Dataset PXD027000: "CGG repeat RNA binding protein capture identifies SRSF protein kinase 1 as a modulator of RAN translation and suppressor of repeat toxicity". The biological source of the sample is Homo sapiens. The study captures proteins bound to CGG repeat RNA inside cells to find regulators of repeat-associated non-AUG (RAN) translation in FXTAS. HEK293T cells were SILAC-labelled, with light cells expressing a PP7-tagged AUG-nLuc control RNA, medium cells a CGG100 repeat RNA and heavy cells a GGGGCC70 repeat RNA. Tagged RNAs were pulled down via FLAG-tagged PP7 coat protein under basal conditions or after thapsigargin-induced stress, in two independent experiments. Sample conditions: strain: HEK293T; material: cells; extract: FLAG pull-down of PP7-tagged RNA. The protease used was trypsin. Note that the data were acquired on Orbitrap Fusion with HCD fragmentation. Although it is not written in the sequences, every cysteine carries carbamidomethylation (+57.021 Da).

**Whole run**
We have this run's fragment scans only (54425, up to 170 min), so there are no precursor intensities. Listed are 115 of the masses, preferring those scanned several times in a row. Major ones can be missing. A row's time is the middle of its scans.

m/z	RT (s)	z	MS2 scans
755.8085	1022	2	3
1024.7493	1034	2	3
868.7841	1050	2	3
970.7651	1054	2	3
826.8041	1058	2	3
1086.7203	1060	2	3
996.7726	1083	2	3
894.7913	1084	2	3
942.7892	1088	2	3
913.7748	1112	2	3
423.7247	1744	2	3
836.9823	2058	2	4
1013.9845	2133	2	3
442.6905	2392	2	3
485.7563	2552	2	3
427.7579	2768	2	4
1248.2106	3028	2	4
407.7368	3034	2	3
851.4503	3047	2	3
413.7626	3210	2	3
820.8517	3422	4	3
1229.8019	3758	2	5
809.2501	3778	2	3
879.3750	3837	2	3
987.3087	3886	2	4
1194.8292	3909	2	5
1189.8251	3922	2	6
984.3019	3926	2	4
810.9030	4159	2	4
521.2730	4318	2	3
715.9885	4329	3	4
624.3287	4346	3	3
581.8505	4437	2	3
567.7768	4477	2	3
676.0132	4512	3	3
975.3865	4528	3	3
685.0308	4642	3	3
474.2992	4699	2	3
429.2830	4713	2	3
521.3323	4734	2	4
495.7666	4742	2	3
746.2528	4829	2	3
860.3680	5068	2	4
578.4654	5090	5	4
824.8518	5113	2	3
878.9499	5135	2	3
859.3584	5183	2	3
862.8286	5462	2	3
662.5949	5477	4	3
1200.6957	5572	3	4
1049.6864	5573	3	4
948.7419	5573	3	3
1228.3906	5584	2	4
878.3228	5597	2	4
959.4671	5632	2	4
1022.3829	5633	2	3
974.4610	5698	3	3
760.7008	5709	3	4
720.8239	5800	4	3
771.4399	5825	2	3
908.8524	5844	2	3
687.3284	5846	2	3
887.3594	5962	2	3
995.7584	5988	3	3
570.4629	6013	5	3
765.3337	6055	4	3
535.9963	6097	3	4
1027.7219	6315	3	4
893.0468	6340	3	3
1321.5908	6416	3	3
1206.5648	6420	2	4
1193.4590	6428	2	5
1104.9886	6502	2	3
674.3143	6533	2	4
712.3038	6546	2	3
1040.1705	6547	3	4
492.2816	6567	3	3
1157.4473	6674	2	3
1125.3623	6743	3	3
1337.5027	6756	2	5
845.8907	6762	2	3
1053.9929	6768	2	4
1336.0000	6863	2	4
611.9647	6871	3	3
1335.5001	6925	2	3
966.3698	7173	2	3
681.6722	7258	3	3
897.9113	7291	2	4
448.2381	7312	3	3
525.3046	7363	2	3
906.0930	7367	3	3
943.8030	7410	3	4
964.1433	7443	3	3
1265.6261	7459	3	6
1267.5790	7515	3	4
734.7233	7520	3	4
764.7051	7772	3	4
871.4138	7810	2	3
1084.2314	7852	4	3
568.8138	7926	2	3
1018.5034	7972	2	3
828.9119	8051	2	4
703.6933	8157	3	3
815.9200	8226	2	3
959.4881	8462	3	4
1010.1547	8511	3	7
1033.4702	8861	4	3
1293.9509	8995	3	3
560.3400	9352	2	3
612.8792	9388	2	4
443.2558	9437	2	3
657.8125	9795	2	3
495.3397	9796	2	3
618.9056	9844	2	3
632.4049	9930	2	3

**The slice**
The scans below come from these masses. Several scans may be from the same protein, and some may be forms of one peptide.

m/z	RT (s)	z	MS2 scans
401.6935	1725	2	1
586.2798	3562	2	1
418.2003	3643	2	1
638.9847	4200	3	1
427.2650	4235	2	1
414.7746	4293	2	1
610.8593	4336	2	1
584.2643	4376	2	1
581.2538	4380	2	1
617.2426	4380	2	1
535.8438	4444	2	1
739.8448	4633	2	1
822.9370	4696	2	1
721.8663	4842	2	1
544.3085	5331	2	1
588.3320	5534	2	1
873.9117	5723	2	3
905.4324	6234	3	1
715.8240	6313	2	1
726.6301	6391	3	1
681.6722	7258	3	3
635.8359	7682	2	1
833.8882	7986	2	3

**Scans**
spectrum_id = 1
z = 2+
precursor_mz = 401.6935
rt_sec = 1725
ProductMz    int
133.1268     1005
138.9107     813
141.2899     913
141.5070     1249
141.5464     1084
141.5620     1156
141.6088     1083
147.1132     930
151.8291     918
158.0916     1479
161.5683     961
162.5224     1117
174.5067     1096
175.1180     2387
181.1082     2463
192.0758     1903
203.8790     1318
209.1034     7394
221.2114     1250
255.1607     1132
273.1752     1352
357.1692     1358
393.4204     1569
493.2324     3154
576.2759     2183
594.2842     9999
Shortlist:
1. AHTGSSSR - fairly confident, 90%
Peak assignments: y6+ at 594.28, b2+ at 209.10, y5+ at 493.23, a2+ at 181.11, y1+ at 175.12, y6-H2O+ at 576.28, y1-NH3+ at 158.09, y7-H2O++ at 357.17

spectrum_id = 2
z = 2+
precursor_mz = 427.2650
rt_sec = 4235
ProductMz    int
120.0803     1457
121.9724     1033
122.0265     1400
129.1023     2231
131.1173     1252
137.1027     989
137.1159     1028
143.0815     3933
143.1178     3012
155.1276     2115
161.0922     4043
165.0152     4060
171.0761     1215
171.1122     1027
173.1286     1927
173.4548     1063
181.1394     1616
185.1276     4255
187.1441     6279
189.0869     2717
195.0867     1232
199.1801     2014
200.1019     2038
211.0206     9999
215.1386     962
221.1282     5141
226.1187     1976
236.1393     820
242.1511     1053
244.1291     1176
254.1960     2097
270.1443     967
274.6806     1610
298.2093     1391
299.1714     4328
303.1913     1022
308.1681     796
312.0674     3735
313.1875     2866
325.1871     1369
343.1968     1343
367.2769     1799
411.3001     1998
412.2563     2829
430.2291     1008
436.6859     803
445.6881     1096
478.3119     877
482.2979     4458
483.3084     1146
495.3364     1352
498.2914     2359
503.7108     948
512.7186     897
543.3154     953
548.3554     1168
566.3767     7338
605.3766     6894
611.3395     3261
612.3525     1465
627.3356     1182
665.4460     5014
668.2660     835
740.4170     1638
Shortlist:
1. STVAQLVK(+8.01) - confident, 99%
Peak assignments: y5+ at 566.38, y6+ at 665.45, internal-VAQ at 299.17, a2+ at 161.09, internal-AQL at 313.19, internal-VAQL at 412.26, b2+ at 189.09, y1+ at 155.13, y2+ at 254.20, y3+ at 367.28, y4+ at 495.34, b2-H2O+ at 171.08, y1-H2O+ at 137.12, b3-H2O+ at 270.14, y4-NH3+ at 478.31

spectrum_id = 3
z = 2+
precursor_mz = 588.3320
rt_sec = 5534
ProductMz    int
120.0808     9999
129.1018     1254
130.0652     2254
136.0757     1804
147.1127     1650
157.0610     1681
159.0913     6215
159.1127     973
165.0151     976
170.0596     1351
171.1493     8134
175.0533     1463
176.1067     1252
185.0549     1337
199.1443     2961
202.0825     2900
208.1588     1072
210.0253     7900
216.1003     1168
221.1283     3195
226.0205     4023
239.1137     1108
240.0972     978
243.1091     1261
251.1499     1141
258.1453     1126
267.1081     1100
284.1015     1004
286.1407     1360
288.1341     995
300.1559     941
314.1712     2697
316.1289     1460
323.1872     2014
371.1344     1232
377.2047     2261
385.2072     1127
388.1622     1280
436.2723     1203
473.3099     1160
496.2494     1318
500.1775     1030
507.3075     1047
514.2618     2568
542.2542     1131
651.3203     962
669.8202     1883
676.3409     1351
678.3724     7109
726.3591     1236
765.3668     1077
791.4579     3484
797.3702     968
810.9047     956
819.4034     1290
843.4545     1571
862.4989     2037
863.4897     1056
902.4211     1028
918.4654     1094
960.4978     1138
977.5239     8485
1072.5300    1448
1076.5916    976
Shortlist:
1. VVDALGNAIDGK(+4.03) - confident, 99%
Peak assignments: y10+ at 977.52, a2+ at 171.15, y7+ at 678.37, y8+ at 791.46, b2+ at 199.14, b3+ at 314.17, y9+ at 862.50, y3+ at 323.19, internal-VDA at 286.14, internal-GNA at 243.11, y4+ at 436.27, y10-NH3+ at 960.50, b4+ at 385.21, y2+ at 208.16, y5+ at 507.31, y11+ at 1076.59, internal-DAL at 300.16

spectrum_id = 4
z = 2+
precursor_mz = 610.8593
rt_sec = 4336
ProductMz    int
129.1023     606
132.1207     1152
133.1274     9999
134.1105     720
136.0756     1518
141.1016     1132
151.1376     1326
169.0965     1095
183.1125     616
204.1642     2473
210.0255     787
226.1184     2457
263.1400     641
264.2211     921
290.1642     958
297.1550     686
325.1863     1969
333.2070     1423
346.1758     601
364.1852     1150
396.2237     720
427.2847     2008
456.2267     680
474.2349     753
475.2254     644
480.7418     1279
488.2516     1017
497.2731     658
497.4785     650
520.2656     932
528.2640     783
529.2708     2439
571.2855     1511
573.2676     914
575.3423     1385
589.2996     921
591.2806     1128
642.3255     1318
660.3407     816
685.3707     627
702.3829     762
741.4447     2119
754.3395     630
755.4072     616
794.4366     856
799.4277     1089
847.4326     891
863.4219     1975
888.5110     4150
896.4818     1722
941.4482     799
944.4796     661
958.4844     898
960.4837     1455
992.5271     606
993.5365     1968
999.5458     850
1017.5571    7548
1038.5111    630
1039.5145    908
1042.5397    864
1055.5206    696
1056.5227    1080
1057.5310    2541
Shortlist:
1. AK(+4.03)EFTNVYIK(+4.03) - confident, 99%
Peak assignments: y1-H2O+ at 133.13, y8+ at 1017.56, y7+ at 888.51, b2+ at 204.16, y6+ at 741.44, y3+ at 427.28, immonium Y at 136.08, b3+ at 333.21, y9++ at 575.34, y1+ at 151.14, y2+ at 264.22, b7+ at 794.44, y8-H2O+ at 999.55, y1-NH3+ at 134.11

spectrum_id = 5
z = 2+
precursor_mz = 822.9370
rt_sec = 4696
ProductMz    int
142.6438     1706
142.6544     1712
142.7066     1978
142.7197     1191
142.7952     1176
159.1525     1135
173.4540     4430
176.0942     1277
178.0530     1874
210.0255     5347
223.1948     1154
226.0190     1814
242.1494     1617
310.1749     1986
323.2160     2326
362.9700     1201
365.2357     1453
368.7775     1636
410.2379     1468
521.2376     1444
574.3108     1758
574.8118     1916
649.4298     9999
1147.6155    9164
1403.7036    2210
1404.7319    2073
Shortlist:
1. LQGQAPGALEAGAAPAGR(+10.01) - tentative, 45%
Peak assignments: y13+ at 1147.62, b16+ at 1403.70, y13++ iso1 at 574.81, y13++ at 574.31, b2+ at 242.15, y4+ at 410.24

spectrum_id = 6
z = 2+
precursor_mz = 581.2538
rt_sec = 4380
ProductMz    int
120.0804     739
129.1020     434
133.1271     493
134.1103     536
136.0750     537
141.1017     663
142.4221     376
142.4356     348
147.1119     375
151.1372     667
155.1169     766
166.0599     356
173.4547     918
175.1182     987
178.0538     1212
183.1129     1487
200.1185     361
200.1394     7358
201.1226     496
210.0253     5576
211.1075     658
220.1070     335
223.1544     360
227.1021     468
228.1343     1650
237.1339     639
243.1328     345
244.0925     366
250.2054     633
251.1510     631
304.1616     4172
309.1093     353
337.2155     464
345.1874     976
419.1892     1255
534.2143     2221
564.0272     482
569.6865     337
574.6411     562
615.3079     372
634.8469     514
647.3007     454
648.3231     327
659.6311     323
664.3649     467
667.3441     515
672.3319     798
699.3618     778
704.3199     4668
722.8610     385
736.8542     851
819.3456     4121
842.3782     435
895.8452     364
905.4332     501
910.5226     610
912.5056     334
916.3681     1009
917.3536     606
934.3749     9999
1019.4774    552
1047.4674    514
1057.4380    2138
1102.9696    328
Shortlist:
1. NLDDGIDDER - confident, 99%
Peak assignments: y8+ at 934.37, a2+ at 200.14, y6+ at 704.32, y2+ at 304.16, y7+ at 819.35, y4+ at 534.21, b2+ at 228.13, y3+ at 419.19, y8-H2O+ at 916.37, y1+ at 175.12, b2-NH3+ at 211.11, y8-NH3+ at 917.35, y9+ at 1047.47, y5+ at 647.30

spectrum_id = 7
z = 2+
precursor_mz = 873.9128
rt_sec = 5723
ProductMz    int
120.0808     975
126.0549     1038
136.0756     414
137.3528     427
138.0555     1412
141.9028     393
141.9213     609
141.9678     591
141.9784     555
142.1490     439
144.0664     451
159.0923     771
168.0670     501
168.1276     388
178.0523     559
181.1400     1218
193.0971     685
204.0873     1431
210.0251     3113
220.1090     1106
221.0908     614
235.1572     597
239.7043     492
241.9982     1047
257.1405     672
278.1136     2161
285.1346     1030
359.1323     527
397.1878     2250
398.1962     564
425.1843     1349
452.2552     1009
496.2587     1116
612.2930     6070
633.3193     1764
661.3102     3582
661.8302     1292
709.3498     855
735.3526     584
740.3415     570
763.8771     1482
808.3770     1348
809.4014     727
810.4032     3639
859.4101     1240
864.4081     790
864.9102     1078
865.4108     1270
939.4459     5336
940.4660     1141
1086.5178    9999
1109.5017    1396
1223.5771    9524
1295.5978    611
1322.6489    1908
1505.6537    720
Shortlist:
1. GYGFVHFETQEAAER(+6.02) - confident, 99%
Peak assignments: y9+ at 1086.52, y10+ at 1223.58, y10++ at 612.29, y8+ at 939.45, y7+ at 810.40, b6+ at 661.31, y7-NH3++ at 397.19, b3+ at 278.11, y11+ at 1322.65, a6+ at 633.32, y13++ at 763.88, b4+ at 425.18, b7+ at 808.38, y11++ at 661.83, precursor-NH3++ at 865.41, y1+ at 181.14, precursor-H2O++ at 864.91, internal-HF at 285.13, y4+ at 452.26, immonium F at 120.08, y6+ at 709.35, a2+ at 193.10, internal-HF-CO at 257.14, b2+ at 221.09, y12++ at 735.35, immonium Y at 136.08

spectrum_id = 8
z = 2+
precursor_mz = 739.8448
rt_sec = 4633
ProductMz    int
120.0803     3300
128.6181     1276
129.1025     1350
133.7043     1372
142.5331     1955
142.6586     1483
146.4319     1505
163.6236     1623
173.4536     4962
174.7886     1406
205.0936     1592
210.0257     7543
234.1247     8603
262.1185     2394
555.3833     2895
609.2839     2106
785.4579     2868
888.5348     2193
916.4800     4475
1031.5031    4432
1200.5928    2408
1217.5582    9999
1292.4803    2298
Shortlist:
1. NFGEDMDDER(+6.02)LK(+4.03) - leaning, 80%
Peak assignments: y10+ at 1217.56, a2+ at 234.12, y7+ at 916.48, y8+ at 1031.50, immonium F at 120.08, y4+ at 555.38, b2+ at 262.12, y10++ at 609.28

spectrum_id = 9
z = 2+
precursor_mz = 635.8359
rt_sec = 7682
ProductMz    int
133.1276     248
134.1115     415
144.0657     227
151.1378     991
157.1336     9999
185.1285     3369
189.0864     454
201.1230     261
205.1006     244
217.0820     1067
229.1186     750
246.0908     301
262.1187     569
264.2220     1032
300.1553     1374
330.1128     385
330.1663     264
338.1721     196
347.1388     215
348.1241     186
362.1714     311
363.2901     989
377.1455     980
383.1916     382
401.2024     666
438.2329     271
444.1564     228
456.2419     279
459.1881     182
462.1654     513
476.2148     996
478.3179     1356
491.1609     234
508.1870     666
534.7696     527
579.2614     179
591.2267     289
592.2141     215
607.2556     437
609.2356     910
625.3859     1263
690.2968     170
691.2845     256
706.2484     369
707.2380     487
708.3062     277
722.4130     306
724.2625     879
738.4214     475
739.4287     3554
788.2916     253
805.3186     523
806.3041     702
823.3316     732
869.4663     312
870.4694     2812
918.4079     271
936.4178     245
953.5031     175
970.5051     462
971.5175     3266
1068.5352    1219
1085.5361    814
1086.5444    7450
Shortlist:
1. ALDTMNFDVIK(+4.03) - confident, 99%
Peak assignments: a2+ at 157.13, y9+ at 1086.54, y6+ at 739.43, b2+ at 185.13, y8+ at 971.52, y7+ at 870.47, b3+ at 300.16, y4+ at 478.32, y5+ at 625.39, y9-H2O+ at 1068.54, internal-DT at 217.08, y2+ at 264.22, internal-NFDV at 476.21, y1+ at 151.14, y3+ at 363.29, internal-NFD at 377.15, internal-LD at 229.12, b4+ at 401.20, internal-MNFD at 508.19, internal-NF at 262.12, y9-H2O++ at 534.77, internal-DTMN at 462.17, internal-DT-CO at 189.09, y1-NH3+ at 134.11, internal-DTM-H2O at 330.11, b4-H2O+ at 383.19, internal-FDV at 362.17, internal-MN at 246.09, internal-LDT at 330.17, internal-LD-CO at 201.12, y1-H2O+ at 133.13, internal-TMN at 347.14, internal-DTM at 348.12, y8-H2O+ at 953.50

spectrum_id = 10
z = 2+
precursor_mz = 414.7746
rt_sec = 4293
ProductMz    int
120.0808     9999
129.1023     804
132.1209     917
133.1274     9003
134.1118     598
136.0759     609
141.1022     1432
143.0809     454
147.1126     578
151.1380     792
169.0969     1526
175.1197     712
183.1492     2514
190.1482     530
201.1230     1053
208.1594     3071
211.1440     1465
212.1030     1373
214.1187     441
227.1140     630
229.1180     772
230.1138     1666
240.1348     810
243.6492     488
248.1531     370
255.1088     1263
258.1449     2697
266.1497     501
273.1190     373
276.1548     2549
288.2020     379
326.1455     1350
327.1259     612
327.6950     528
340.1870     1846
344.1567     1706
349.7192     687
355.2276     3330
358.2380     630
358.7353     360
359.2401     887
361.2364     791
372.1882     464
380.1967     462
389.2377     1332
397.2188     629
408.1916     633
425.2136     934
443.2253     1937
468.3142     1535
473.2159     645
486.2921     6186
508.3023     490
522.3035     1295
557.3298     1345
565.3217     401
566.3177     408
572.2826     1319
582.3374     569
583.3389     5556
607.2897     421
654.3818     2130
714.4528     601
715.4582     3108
Shortlist:
1. LK(+4.03)DLFGK(+4.03) - confident, 99%
Peak assignments: immonium F at 120.08, y1-H2O+ at 133.13, y5+ at 583.34, y3+ at 355.23, y6+ at 715.46, y2+ at 208.16, y4+ at 468.31, y1+ at 151.14, b3+ at 361.24, y6-NH3++ at 349.72, y1-NH3+ at 134.11, y2-H2O+ at 190.15, y5-NH3+ at 566.32

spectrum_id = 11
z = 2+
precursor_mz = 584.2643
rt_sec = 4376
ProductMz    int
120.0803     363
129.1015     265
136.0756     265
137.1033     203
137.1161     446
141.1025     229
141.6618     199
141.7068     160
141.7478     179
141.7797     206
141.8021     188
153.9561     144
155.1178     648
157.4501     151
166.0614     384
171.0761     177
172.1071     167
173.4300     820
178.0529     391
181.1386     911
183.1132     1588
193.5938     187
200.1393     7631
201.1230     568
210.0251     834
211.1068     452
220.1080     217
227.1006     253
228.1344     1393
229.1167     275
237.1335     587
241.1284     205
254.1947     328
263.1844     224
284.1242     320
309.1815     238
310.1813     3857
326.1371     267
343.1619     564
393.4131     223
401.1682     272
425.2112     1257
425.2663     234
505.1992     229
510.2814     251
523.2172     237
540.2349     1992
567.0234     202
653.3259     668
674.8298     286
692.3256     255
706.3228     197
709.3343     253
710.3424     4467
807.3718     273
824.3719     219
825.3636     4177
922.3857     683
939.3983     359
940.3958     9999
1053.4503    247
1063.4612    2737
Compared with scan 6, this peptide measures about 6.02 Da heavier. The peaks in common include scan 6's b2+. Shifted by that mass: scan 6's y1+ to 181.14, y2+ to 310.18, y3+ to 425.21, y4+ to 540.23, y5+ to 653.33.
Shortlist:
1. NLDDGIDDER(+6.02) - confident, 99%
Peak assignments: y8+ at 940.40, a2+ at 200.14, y6+ at 710.34, y7+ at 825.36, y2+ at 310.18, y4+ at 540.23, b2+ at 228.13, y3+ at 425.21, y1+ at 181.14, y8-H2O+ at 922.39, y5+ at 653.33, internal-LD-CO at 201.12, b3+ at 343.16, b2-NH3+ at 211.11, internal-LD at 229.12, internal-LDDG at 401.17, b3-NH3+ at 326.14, y6-H2O+ at 692.33

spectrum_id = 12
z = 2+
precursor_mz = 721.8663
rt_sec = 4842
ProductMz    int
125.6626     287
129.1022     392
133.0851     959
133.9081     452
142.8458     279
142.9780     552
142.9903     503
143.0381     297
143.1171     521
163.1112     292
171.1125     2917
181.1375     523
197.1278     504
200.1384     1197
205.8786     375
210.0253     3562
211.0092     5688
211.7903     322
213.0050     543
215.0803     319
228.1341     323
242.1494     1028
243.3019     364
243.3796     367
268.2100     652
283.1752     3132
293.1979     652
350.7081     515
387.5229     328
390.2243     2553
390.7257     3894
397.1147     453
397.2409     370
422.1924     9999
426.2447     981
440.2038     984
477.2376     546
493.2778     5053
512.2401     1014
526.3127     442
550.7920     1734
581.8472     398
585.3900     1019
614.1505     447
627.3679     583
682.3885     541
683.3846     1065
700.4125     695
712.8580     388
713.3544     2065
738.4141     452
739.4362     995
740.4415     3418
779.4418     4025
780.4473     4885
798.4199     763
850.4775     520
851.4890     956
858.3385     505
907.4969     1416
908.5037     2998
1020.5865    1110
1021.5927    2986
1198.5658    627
Compared with scan 11, the neutral mass is about 275.20 Da heavier. Recurring here: that scan's b2+ and y1+. Moved by the same mass: scan 11's y2+ to 585.39 (y4+ here), y3+ to 700.41 (y5+ here).
Shortlist:
1. NLDDGIDDER(+6.02)LR(+6.02) - confident, 99%
Peak assignments: y8++ at 493.28, precursor-NH3++ at 713.35, y9++ at 550.79, a2+ at 200.14, y5-NH3+ at 683.38, y4+ at 585.39, y6-NH3+ at 798.42, y5+ at 700.41, y10-NH3+ at 1198.57, y1+ at 181.14, b8+ at 858.34, precursor-H2O++ at 712.86, b2+ at 228.13

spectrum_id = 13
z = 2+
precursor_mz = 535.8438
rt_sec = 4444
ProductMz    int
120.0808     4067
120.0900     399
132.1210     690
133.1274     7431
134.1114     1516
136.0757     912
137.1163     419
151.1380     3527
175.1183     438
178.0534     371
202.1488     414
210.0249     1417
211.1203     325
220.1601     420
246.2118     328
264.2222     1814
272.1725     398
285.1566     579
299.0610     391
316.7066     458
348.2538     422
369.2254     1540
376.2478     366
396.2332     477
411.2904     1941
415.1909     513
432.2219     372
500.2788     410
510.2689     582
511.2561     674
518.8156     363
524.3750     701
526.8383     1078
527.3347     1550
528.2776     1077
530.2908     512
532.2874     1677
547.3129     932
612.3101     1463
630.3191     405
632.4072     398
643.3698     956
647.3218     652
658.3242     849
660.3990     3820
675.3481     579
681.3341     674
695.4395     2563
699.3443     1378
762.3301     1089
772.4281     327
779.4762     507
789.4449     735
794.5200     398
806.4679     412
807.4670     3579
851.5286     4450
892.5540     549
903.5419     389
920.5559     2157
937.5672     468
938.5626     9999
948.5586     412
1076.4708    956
Shortlist:
1. K(+4.03)SGVGNIFIK(+4.03) - confident, 99%
Peak assignments: y9+ at 938.56, y1-H2O+ at 133.13, y8+ at 851.53, immonium F at 120.08, b7+ at 660.40, b8+ at 807.47, y1+ at 151.14, y6+ at 695.44, b9+ at 920.56, y3+ at 411.29, y2+ at 264.22, precursor-NH3++ at 527.33, y1-NH3+ at 134.11, precursor-H2O++ at 526.84, b7-NH3+ at 643.37, b6+ at 547.31, y4+ at 524.38, internal-GNI at 285.16, a9+ at 892.55, b6-NH3+ at 530.29, a8+ at 779.48, a4+ at 348.25, b2+ at 220.16, b2-H2O+ at 202.15, a7+ at 632.41, internal-GNIF at 432.22, b4+ at 376.25, y2-H2O+ at 246.21

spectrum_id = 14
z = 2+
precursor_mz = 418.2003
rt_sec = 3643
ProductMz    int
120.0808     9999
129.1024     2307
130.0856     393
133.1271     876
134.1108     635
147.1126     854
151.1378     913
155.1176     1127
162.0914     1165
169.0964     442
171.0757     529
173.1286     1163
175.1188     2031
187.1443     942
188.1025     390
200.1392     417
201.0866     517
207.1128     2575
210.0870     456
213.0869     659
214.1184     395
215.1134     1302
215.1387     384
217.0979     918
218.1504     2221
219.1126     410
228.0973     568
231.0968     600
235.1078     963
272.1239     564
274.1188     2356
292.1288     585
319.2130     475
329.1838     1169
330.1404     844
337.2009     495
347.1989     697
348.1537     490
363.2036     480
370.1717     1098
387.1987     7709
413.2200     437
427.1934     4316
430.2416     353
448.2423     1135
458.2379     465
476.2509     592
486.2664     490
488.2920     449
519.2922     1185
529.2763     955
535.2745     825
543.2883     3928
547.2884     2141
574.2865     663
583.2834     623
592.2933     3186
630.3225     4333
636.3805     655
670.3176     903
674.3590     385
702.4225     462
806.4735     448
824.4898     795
Shortlist: none found

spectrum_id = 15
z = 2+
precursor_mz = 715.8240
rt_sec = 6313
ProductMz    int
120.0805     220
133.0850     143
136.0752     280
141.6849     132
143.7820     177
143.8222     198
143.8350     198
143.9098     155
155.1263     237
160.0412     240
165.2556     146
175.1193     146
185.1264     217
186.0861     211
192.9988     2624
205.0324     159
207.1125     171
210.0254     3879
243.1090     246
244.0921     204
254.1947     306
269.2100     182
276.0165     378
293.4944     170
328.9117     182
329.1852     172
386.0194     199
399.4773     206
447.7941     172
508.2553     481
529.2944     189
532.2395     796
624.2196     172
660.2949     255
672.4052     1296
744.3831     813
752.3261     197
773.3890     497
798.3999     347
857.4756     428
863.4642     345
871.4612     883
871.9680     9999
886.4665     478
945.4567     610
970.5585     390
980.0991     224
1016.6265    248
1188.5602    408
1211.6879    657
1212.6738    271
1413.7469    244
Shortlist:
1. GGQDQFNWEDVK(+8.01) - tentative, 60%
Peak assignments: y7+ at 945.46, y9+ at 1188.56, y6+ at 798.40, y2+ at 254.19, b3+ at 243.11, y1+ at 155.13, immonium F at 120.08

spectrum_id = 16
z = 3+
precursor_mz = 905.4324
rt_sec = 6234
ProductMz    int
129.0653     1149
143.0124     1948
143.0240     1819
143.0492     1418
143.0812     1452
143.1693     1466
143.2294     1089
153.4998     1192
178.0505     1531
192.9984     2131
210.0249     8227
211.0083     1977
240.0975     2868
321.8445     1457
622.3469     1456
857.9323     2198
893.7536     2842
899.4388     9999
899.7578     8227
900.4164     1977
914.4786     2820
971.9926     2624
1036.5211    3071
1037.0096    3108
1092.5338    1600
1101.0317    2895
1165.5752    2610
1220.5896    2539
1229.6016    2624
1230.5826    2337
Shortlist:
1. QQQEEEDLNLEDR(+6.02)GEETVLGGGTR(+6.02) - fairly confident, 90%
Peak assignments: precursor-H2O+++ at 899.44, precursor-NH3+++ at 899.76, y19++ at 1036.52, y20++ at 1101.03, b2-NH3+ at 240.10, y17++ at 914.48, y18++ at 971.99, y22++ at 1229.60, y21++ at 1165.58, y22-H2O++ at 1220.59, y16++ at 857.93, y20-NH3++ at 1092.53, y12++ at 622.35

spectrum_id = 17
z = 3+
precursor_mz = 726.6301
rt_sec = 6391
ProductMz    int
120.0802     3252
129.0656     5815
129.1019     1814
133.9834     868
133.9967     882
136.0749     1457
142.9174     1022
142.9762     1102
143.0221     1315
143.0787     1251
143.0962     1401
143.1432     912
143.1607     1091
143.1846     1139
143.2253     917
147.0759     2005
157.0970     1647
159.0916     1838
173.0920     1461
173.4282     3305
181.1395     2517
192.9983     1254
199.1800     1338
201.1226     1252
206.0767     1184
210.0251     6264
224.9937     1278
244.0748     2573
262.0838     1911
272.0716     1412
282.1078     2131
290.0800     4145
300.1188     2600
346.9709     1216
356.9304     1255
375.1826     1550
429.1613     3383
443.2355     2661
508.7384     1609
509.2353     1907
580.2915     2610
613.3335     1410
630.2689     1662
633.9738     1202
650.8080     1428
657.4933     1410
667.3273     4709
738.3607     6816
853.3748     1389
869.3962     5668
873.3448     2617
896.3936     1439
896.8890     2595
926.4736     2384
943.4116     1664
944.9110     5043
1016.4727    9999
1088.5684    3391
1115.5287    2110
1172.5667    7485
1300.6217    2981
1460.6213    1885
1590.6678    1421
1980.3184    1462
Shortlist:
1. ECPSDECGAGVFMASHFDR(+6.02) - confident, 99%
Peak assignments: y8+ at 1016.47, y10+ at 1172.57, y6+ at 738.36, internal-GA at 129.07, y7+ at 869.40, y17++ at 944.91, y5+ at 667.33, b2+ at 290.08, internal-PSDE at 429.16, immonium F at 120.08, y12+ at 1300.62, y3+ at 443.24, y4+ at 580.29, internal-PSD at 300.12, y16++ iso1 at 896.89, y1+ at 181.14, internal-PSD-H2O at 282.11, y9+ at 1115.53, a2+ at 262.08, y8++ iso1 at 509.24, internal-GV-CO at 129.10, y17+++ at 630.27, internal-GV at 157.10, y8++ at 508.74, y16++ at 896.39, y12++ at 650.81, b2-H2O+ at 272.07

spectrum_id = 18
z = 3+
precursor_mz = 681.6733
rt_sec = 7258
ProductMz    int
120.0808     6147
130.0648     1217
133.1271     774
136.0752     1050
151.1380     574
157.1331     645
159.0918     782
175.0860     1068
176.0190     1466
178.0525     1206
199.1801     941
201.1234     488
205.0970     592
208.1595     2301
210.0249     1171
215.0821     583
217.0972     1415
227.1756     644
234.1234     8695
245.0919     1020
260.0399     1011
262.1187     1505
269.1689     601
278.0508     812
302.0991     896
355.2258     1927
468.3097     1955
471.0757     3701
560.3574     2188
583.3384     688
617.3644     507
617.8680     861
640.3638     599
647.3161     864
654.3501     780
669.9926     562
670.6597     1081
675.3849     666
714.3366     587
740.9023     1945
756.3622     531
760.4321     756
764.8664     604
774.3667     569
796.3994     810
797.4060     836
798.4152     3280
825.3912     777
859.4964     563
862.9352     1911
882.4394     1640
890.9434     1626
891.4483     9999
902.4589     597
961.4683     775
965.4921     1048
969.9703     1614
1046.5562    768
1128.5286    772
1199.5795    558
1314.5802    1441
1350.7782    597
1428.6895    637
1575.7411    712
Relative to scan 10, this peptide measures about 1214.46 Da heavier. Shared peaks include that scan's y1+, y2+, y3+, y4+ and y5+.
Shortlist:
1. NFGEDMDDER(+6.02)LK(+4.03)DLFGK(+4.03) - confident, 99%
Peak assignments: y15++ at 891.45, a2+ at 234.12, immonium F at 120.08, y13++ at 798.42, y2+ at 208.16, y9++ at 560.36, y4+ at 468.31, y12++ at 740.90, y3+ at 355.23, y14++ at 862.94, y15-H2O++ at 882.44, b2+ at 262.12, b2-NH3+ at 245.09, internal-GED at 302.10, y10++ at 617.87, y1-H2O+ at 133.13, y5+ at 583.34, y11++ at 675.38, internal-FG at 205.10, y1+ at 151.14

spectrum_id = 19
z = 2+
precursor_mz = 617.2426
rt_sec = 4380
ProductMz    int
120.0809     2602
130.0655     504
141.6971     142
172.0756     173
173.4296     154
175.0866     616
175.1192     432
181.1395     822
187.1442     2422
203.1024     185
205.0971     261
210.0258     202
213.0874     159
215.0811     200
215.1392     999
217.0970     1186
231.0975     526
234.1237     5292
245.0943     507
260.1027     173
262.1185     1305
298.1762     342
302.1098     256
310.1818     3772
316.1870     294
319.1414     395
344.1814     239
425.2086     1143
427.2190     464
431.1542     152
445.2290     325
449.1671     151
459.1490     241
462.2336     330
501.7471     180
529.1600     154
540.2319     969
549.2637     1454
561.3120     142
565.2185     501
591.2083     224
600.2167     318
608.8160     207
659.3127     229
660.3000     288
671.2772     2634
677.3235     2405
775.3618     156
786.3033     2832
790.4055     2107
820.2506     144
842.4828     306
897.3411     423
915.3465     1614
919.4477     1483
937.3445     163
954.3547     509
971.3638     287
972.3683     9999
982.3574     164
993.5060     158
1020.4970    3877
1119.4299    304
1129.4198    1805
Shortlist:
1. NFGEDMDDER(+6.02) - confident, 99%
Peak assignments: y8+ at 972.37, a2+ at 234.12, y2+ at 310.18, y6+ at 786.30, y5+ at 671.28, immonium F at 120.08, y7+ at 915.35, b2+ at 262.12, y3+ at 425.21, y4+ at 540.23, y1+ at 181.14, y8-H2O+ at 954.35, b2-NH3+ at 245.09, y7-H2O+ at 897.34, b3+ at 319.14, y9+ at 1119.43, internal-FG at 205.10, b3-NH3+ at 302.11, b4-NH3+ at 431.15, y7-H2O++ at 449.17

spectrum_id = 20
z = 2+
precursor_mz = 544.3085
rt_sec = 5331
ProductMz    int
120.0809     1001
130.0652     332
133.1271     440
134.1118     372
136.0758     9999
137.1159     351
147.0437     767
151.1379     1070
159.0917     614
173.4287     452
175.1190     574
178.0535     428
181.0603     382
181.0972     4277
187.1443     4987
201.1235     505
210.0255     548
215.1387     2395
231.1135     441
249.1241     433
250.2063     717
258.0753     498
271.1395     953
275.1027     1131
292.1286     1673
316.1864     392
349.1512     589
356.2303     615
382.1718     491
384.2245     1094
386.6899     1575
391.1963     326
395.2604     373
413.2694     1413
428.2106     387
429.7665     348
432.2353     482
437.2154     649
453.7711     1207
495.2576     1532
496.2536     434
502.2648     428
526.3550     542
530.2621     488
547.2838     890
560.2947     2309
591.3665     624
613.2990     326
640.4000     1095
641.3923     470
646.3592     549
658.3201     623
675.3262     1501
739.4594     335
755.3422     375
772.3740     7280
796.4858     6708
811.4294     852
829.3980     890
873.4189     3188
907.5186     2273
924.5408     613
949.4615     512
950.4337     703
Shortlist:
1. YQGVNLYVK(+4.03) - confident, 99%
Peak assignments: immonium Y at 136.08, y7+ at 796.49, y8-NH3+ at 907.52, b2+ at 292.13, y3+ at 413.27, b2-NH3+ at 275.10, y5+ at 640.40, internal-GVNL at 384.22, y1+ at 151.14, internal-GVN at 271.14, y2+ at 250.21, b6-NH3+ at 658.32, y8+ at 924.54, b3+ at 349.15, y4+ at 526.36, y1-H2O+ at 133.13, y3-H2O+ at 395.26, y1-NH3+ at 134.11, y6+ at 739.46, internal-NLY at 391.20

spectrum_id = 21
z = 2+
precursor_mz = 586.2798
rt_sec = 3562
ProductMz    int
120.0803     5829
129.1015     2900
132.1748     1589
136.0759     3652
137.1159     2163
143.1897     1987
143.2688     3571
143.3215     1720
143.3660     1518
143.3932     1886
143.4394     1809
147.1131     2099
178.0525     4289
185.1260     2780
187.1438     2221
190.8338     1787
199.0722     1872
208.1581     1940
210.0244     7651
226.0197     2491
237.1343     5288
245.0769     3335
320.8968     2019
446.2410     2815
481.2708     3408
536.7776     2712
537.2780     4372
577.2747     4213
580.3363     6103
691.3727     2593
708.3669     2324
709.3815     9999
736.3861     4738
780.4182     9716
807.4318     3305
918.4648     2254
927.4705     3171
Shortlist:
1. EDFAEVCK(+8.01)R(+10.01) - confident, 99%
Peak assignments: y5+ at 709.38, y6+ at 780.42, y4+ at 580.34, immonium F at 120.08, precursor-H2O++ at 577.27, y3+ at 481.27, b2+ at 245.08, y7+ at 927.47, y1+ at 185.13, y5-H2O+ at 691.37

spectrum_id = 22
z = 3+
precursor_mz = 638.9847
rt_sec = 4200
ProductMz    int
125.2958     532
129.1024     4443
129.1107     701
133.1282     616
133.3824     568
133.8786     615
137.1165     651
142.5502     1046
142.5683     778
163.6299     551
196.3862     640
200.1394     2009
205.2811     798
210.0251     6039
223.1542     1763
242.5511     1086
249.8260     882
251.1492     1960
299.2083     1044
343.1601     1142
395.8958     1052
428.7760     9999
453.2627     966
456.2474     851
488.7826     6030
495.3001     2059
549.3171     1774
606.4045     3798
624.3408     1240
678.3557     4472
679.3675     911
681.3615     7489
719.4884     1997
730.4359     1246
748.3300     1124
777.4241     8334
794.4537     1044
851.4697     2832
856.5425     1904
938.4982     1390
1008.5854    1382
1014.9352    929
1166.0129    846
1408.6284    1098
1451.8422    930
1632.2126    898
Shortlist:
1. GNEK(+4.03)EDAAGTSGLGELNSR(+6.02) - fairly confident, 90%
Peak assignments: y7-NH3+ at 777.42, y6+ at 681.36, y8+ at 851.47, y4+ at 495.30, y2-NH3+ at 251.15, y9+ at 938.50, y5+ at 624.34, b7+ at 748.33, y7+ at 794.45

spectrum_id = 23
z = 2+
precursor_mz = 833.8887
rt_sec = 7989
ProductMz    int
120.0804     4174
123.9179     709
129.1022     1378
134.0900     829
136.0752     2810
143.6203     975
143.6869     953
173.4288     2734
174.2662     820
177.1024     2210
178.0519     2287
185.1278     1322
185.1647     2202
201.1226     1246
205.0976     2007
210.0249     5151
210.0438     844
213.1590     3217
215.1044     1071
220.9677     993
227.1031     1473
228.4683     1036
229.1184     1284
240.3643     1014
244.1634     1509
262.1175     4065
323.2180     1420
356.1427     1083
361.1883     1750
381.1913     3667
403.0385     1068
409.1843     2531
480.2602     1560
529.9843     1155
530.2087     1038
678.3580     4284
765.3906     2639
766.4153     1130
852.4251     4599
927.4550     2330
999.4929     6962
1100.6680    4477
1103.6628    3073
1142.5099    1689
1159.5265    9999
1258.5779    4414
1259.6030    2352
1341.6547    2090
Shortlist:
1. GFGFVCFSSPEEATK(+4.03) - confident, 99%
Peak assignments: y10+ at 1159.53, y9+ at 999.49, y8+ at 852.43, y11+ at 1258.58, y6+ at 678.36, immonium F at 120.08, b3+ at 262.12, a4+ at 381.19, y7+ at 765.39, b4+ at 409.18, a2+ at 177.10, b2+ at 205.10, y10-NH3+ at 1142.51, internal-PE at 227.10, y3+ at 323.22, internal-PEE at 356.14

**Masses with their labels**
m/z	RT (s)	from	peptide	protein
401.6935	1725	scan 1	AHTGSSSR	GPATCH4
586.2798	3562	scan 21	EDFAEVCK(+8.01)R(+10.01)	MMTAG2
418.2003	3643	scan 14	no label	-
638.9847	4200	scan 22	GNEK(+4.03)EDAAGTSGLGELNSR(+6.02)	GPATCH4
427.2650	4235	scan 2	STVAQLVK(+8.01)	ATP5F1A
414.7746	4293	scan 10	LK(+4.03)DLFGK(+4.03)	PABPC1 (or a close relative)
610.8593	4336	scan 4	AK(+4.03)EFTNVYIK(+4.03)	PABPC1 (or a close relative)
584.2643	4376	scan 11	NLDDGIDDER(+6.02)	PABPC1 (or a close relative)
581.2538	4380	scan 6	NLDDGIDDER	PABPC1 (or a close relative)
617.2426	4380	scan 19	NFGEDMDDER(+6.02)	PABPC1 (or a close relative)
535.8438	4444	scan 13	K(+4.03)SGVGNIFIK(+4.03)	PABPC1 (or a close relative)
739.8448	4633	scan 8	NFGEDMDDER(+6.02)LK(+4.03) (uncertain)	PABPC1 (or a close relative), if the peptide is right
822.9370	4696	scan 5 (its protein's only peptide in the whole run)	LQGQAPGALEAGAAPAGR(+10.01) (only a guess)	ZGPAT, if the peptide is right (rests on one peptide)
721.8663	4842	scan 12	NLDDGIDDER(+6.02)LR(+6.02)	PABPC1 (or a close relative)
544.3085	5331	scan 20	YQGVNLYVK(+4.03)	PABPC1 (or a close relative)
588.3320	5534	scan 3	VVDALGNAIDGK(+4.03)	ATP5F1A
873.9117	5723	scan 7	GYGFVHFETQEAAER(+6.02)	PABPC1
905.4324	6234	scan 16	QQQEEEDLNLEDR(+6.02)GEETVLGGGTR(+6.02)	GPATCH4
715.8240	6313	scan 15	GGQDQFNWEDVK(+8.01) (uncertain)	MMTAG2, if the peptide is right
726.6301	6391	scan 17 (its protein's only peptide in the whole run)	ECPSDECGAGVFMASHFDR(+6.02)	RPS27A (rests on one peptide)
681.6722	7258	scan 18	NFGEDMDDER(+6.02)LK(+4.03)DLFGK(+4.03)	PABPC1 (or a close relative)
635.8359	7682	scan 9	ALDTMNFDVIK(+4.03)	PABPC1 (or a close relative)
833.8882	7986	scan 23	GFGFVCFSSPEEATK(+4.03)	PABPC1 (or a close relative)

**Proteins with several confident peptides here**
- Scans 1, 16 and 22: 3 peptides of G patch domain-containing protein 4 (GPATCH4, Q5T3I0). These scans cover residues 262-280, 340-363 and 409-416 of its 446 residues.
- Scans 2 and 3: 2 peptides of ATP synthase F(1) complex subunit alpha, mitochondrial (ATP5F1A, P25705). These scans cover residues 150-161 and 254-261 of its 553 residues.
- Scans 4, 6, 7, 9, 10, 11, 12, 13, 18, 19, 20 and 23: 11 peptides of Polyadenylate-binding protein 1 (PABPC1, P11940). These scans cover residues 68-78, 95-104, 139-153, 187-213, 291-311 and 334-348 of its 636 residues. 10 of the peptides could also come from a close relative. Scan 8 may belong here too.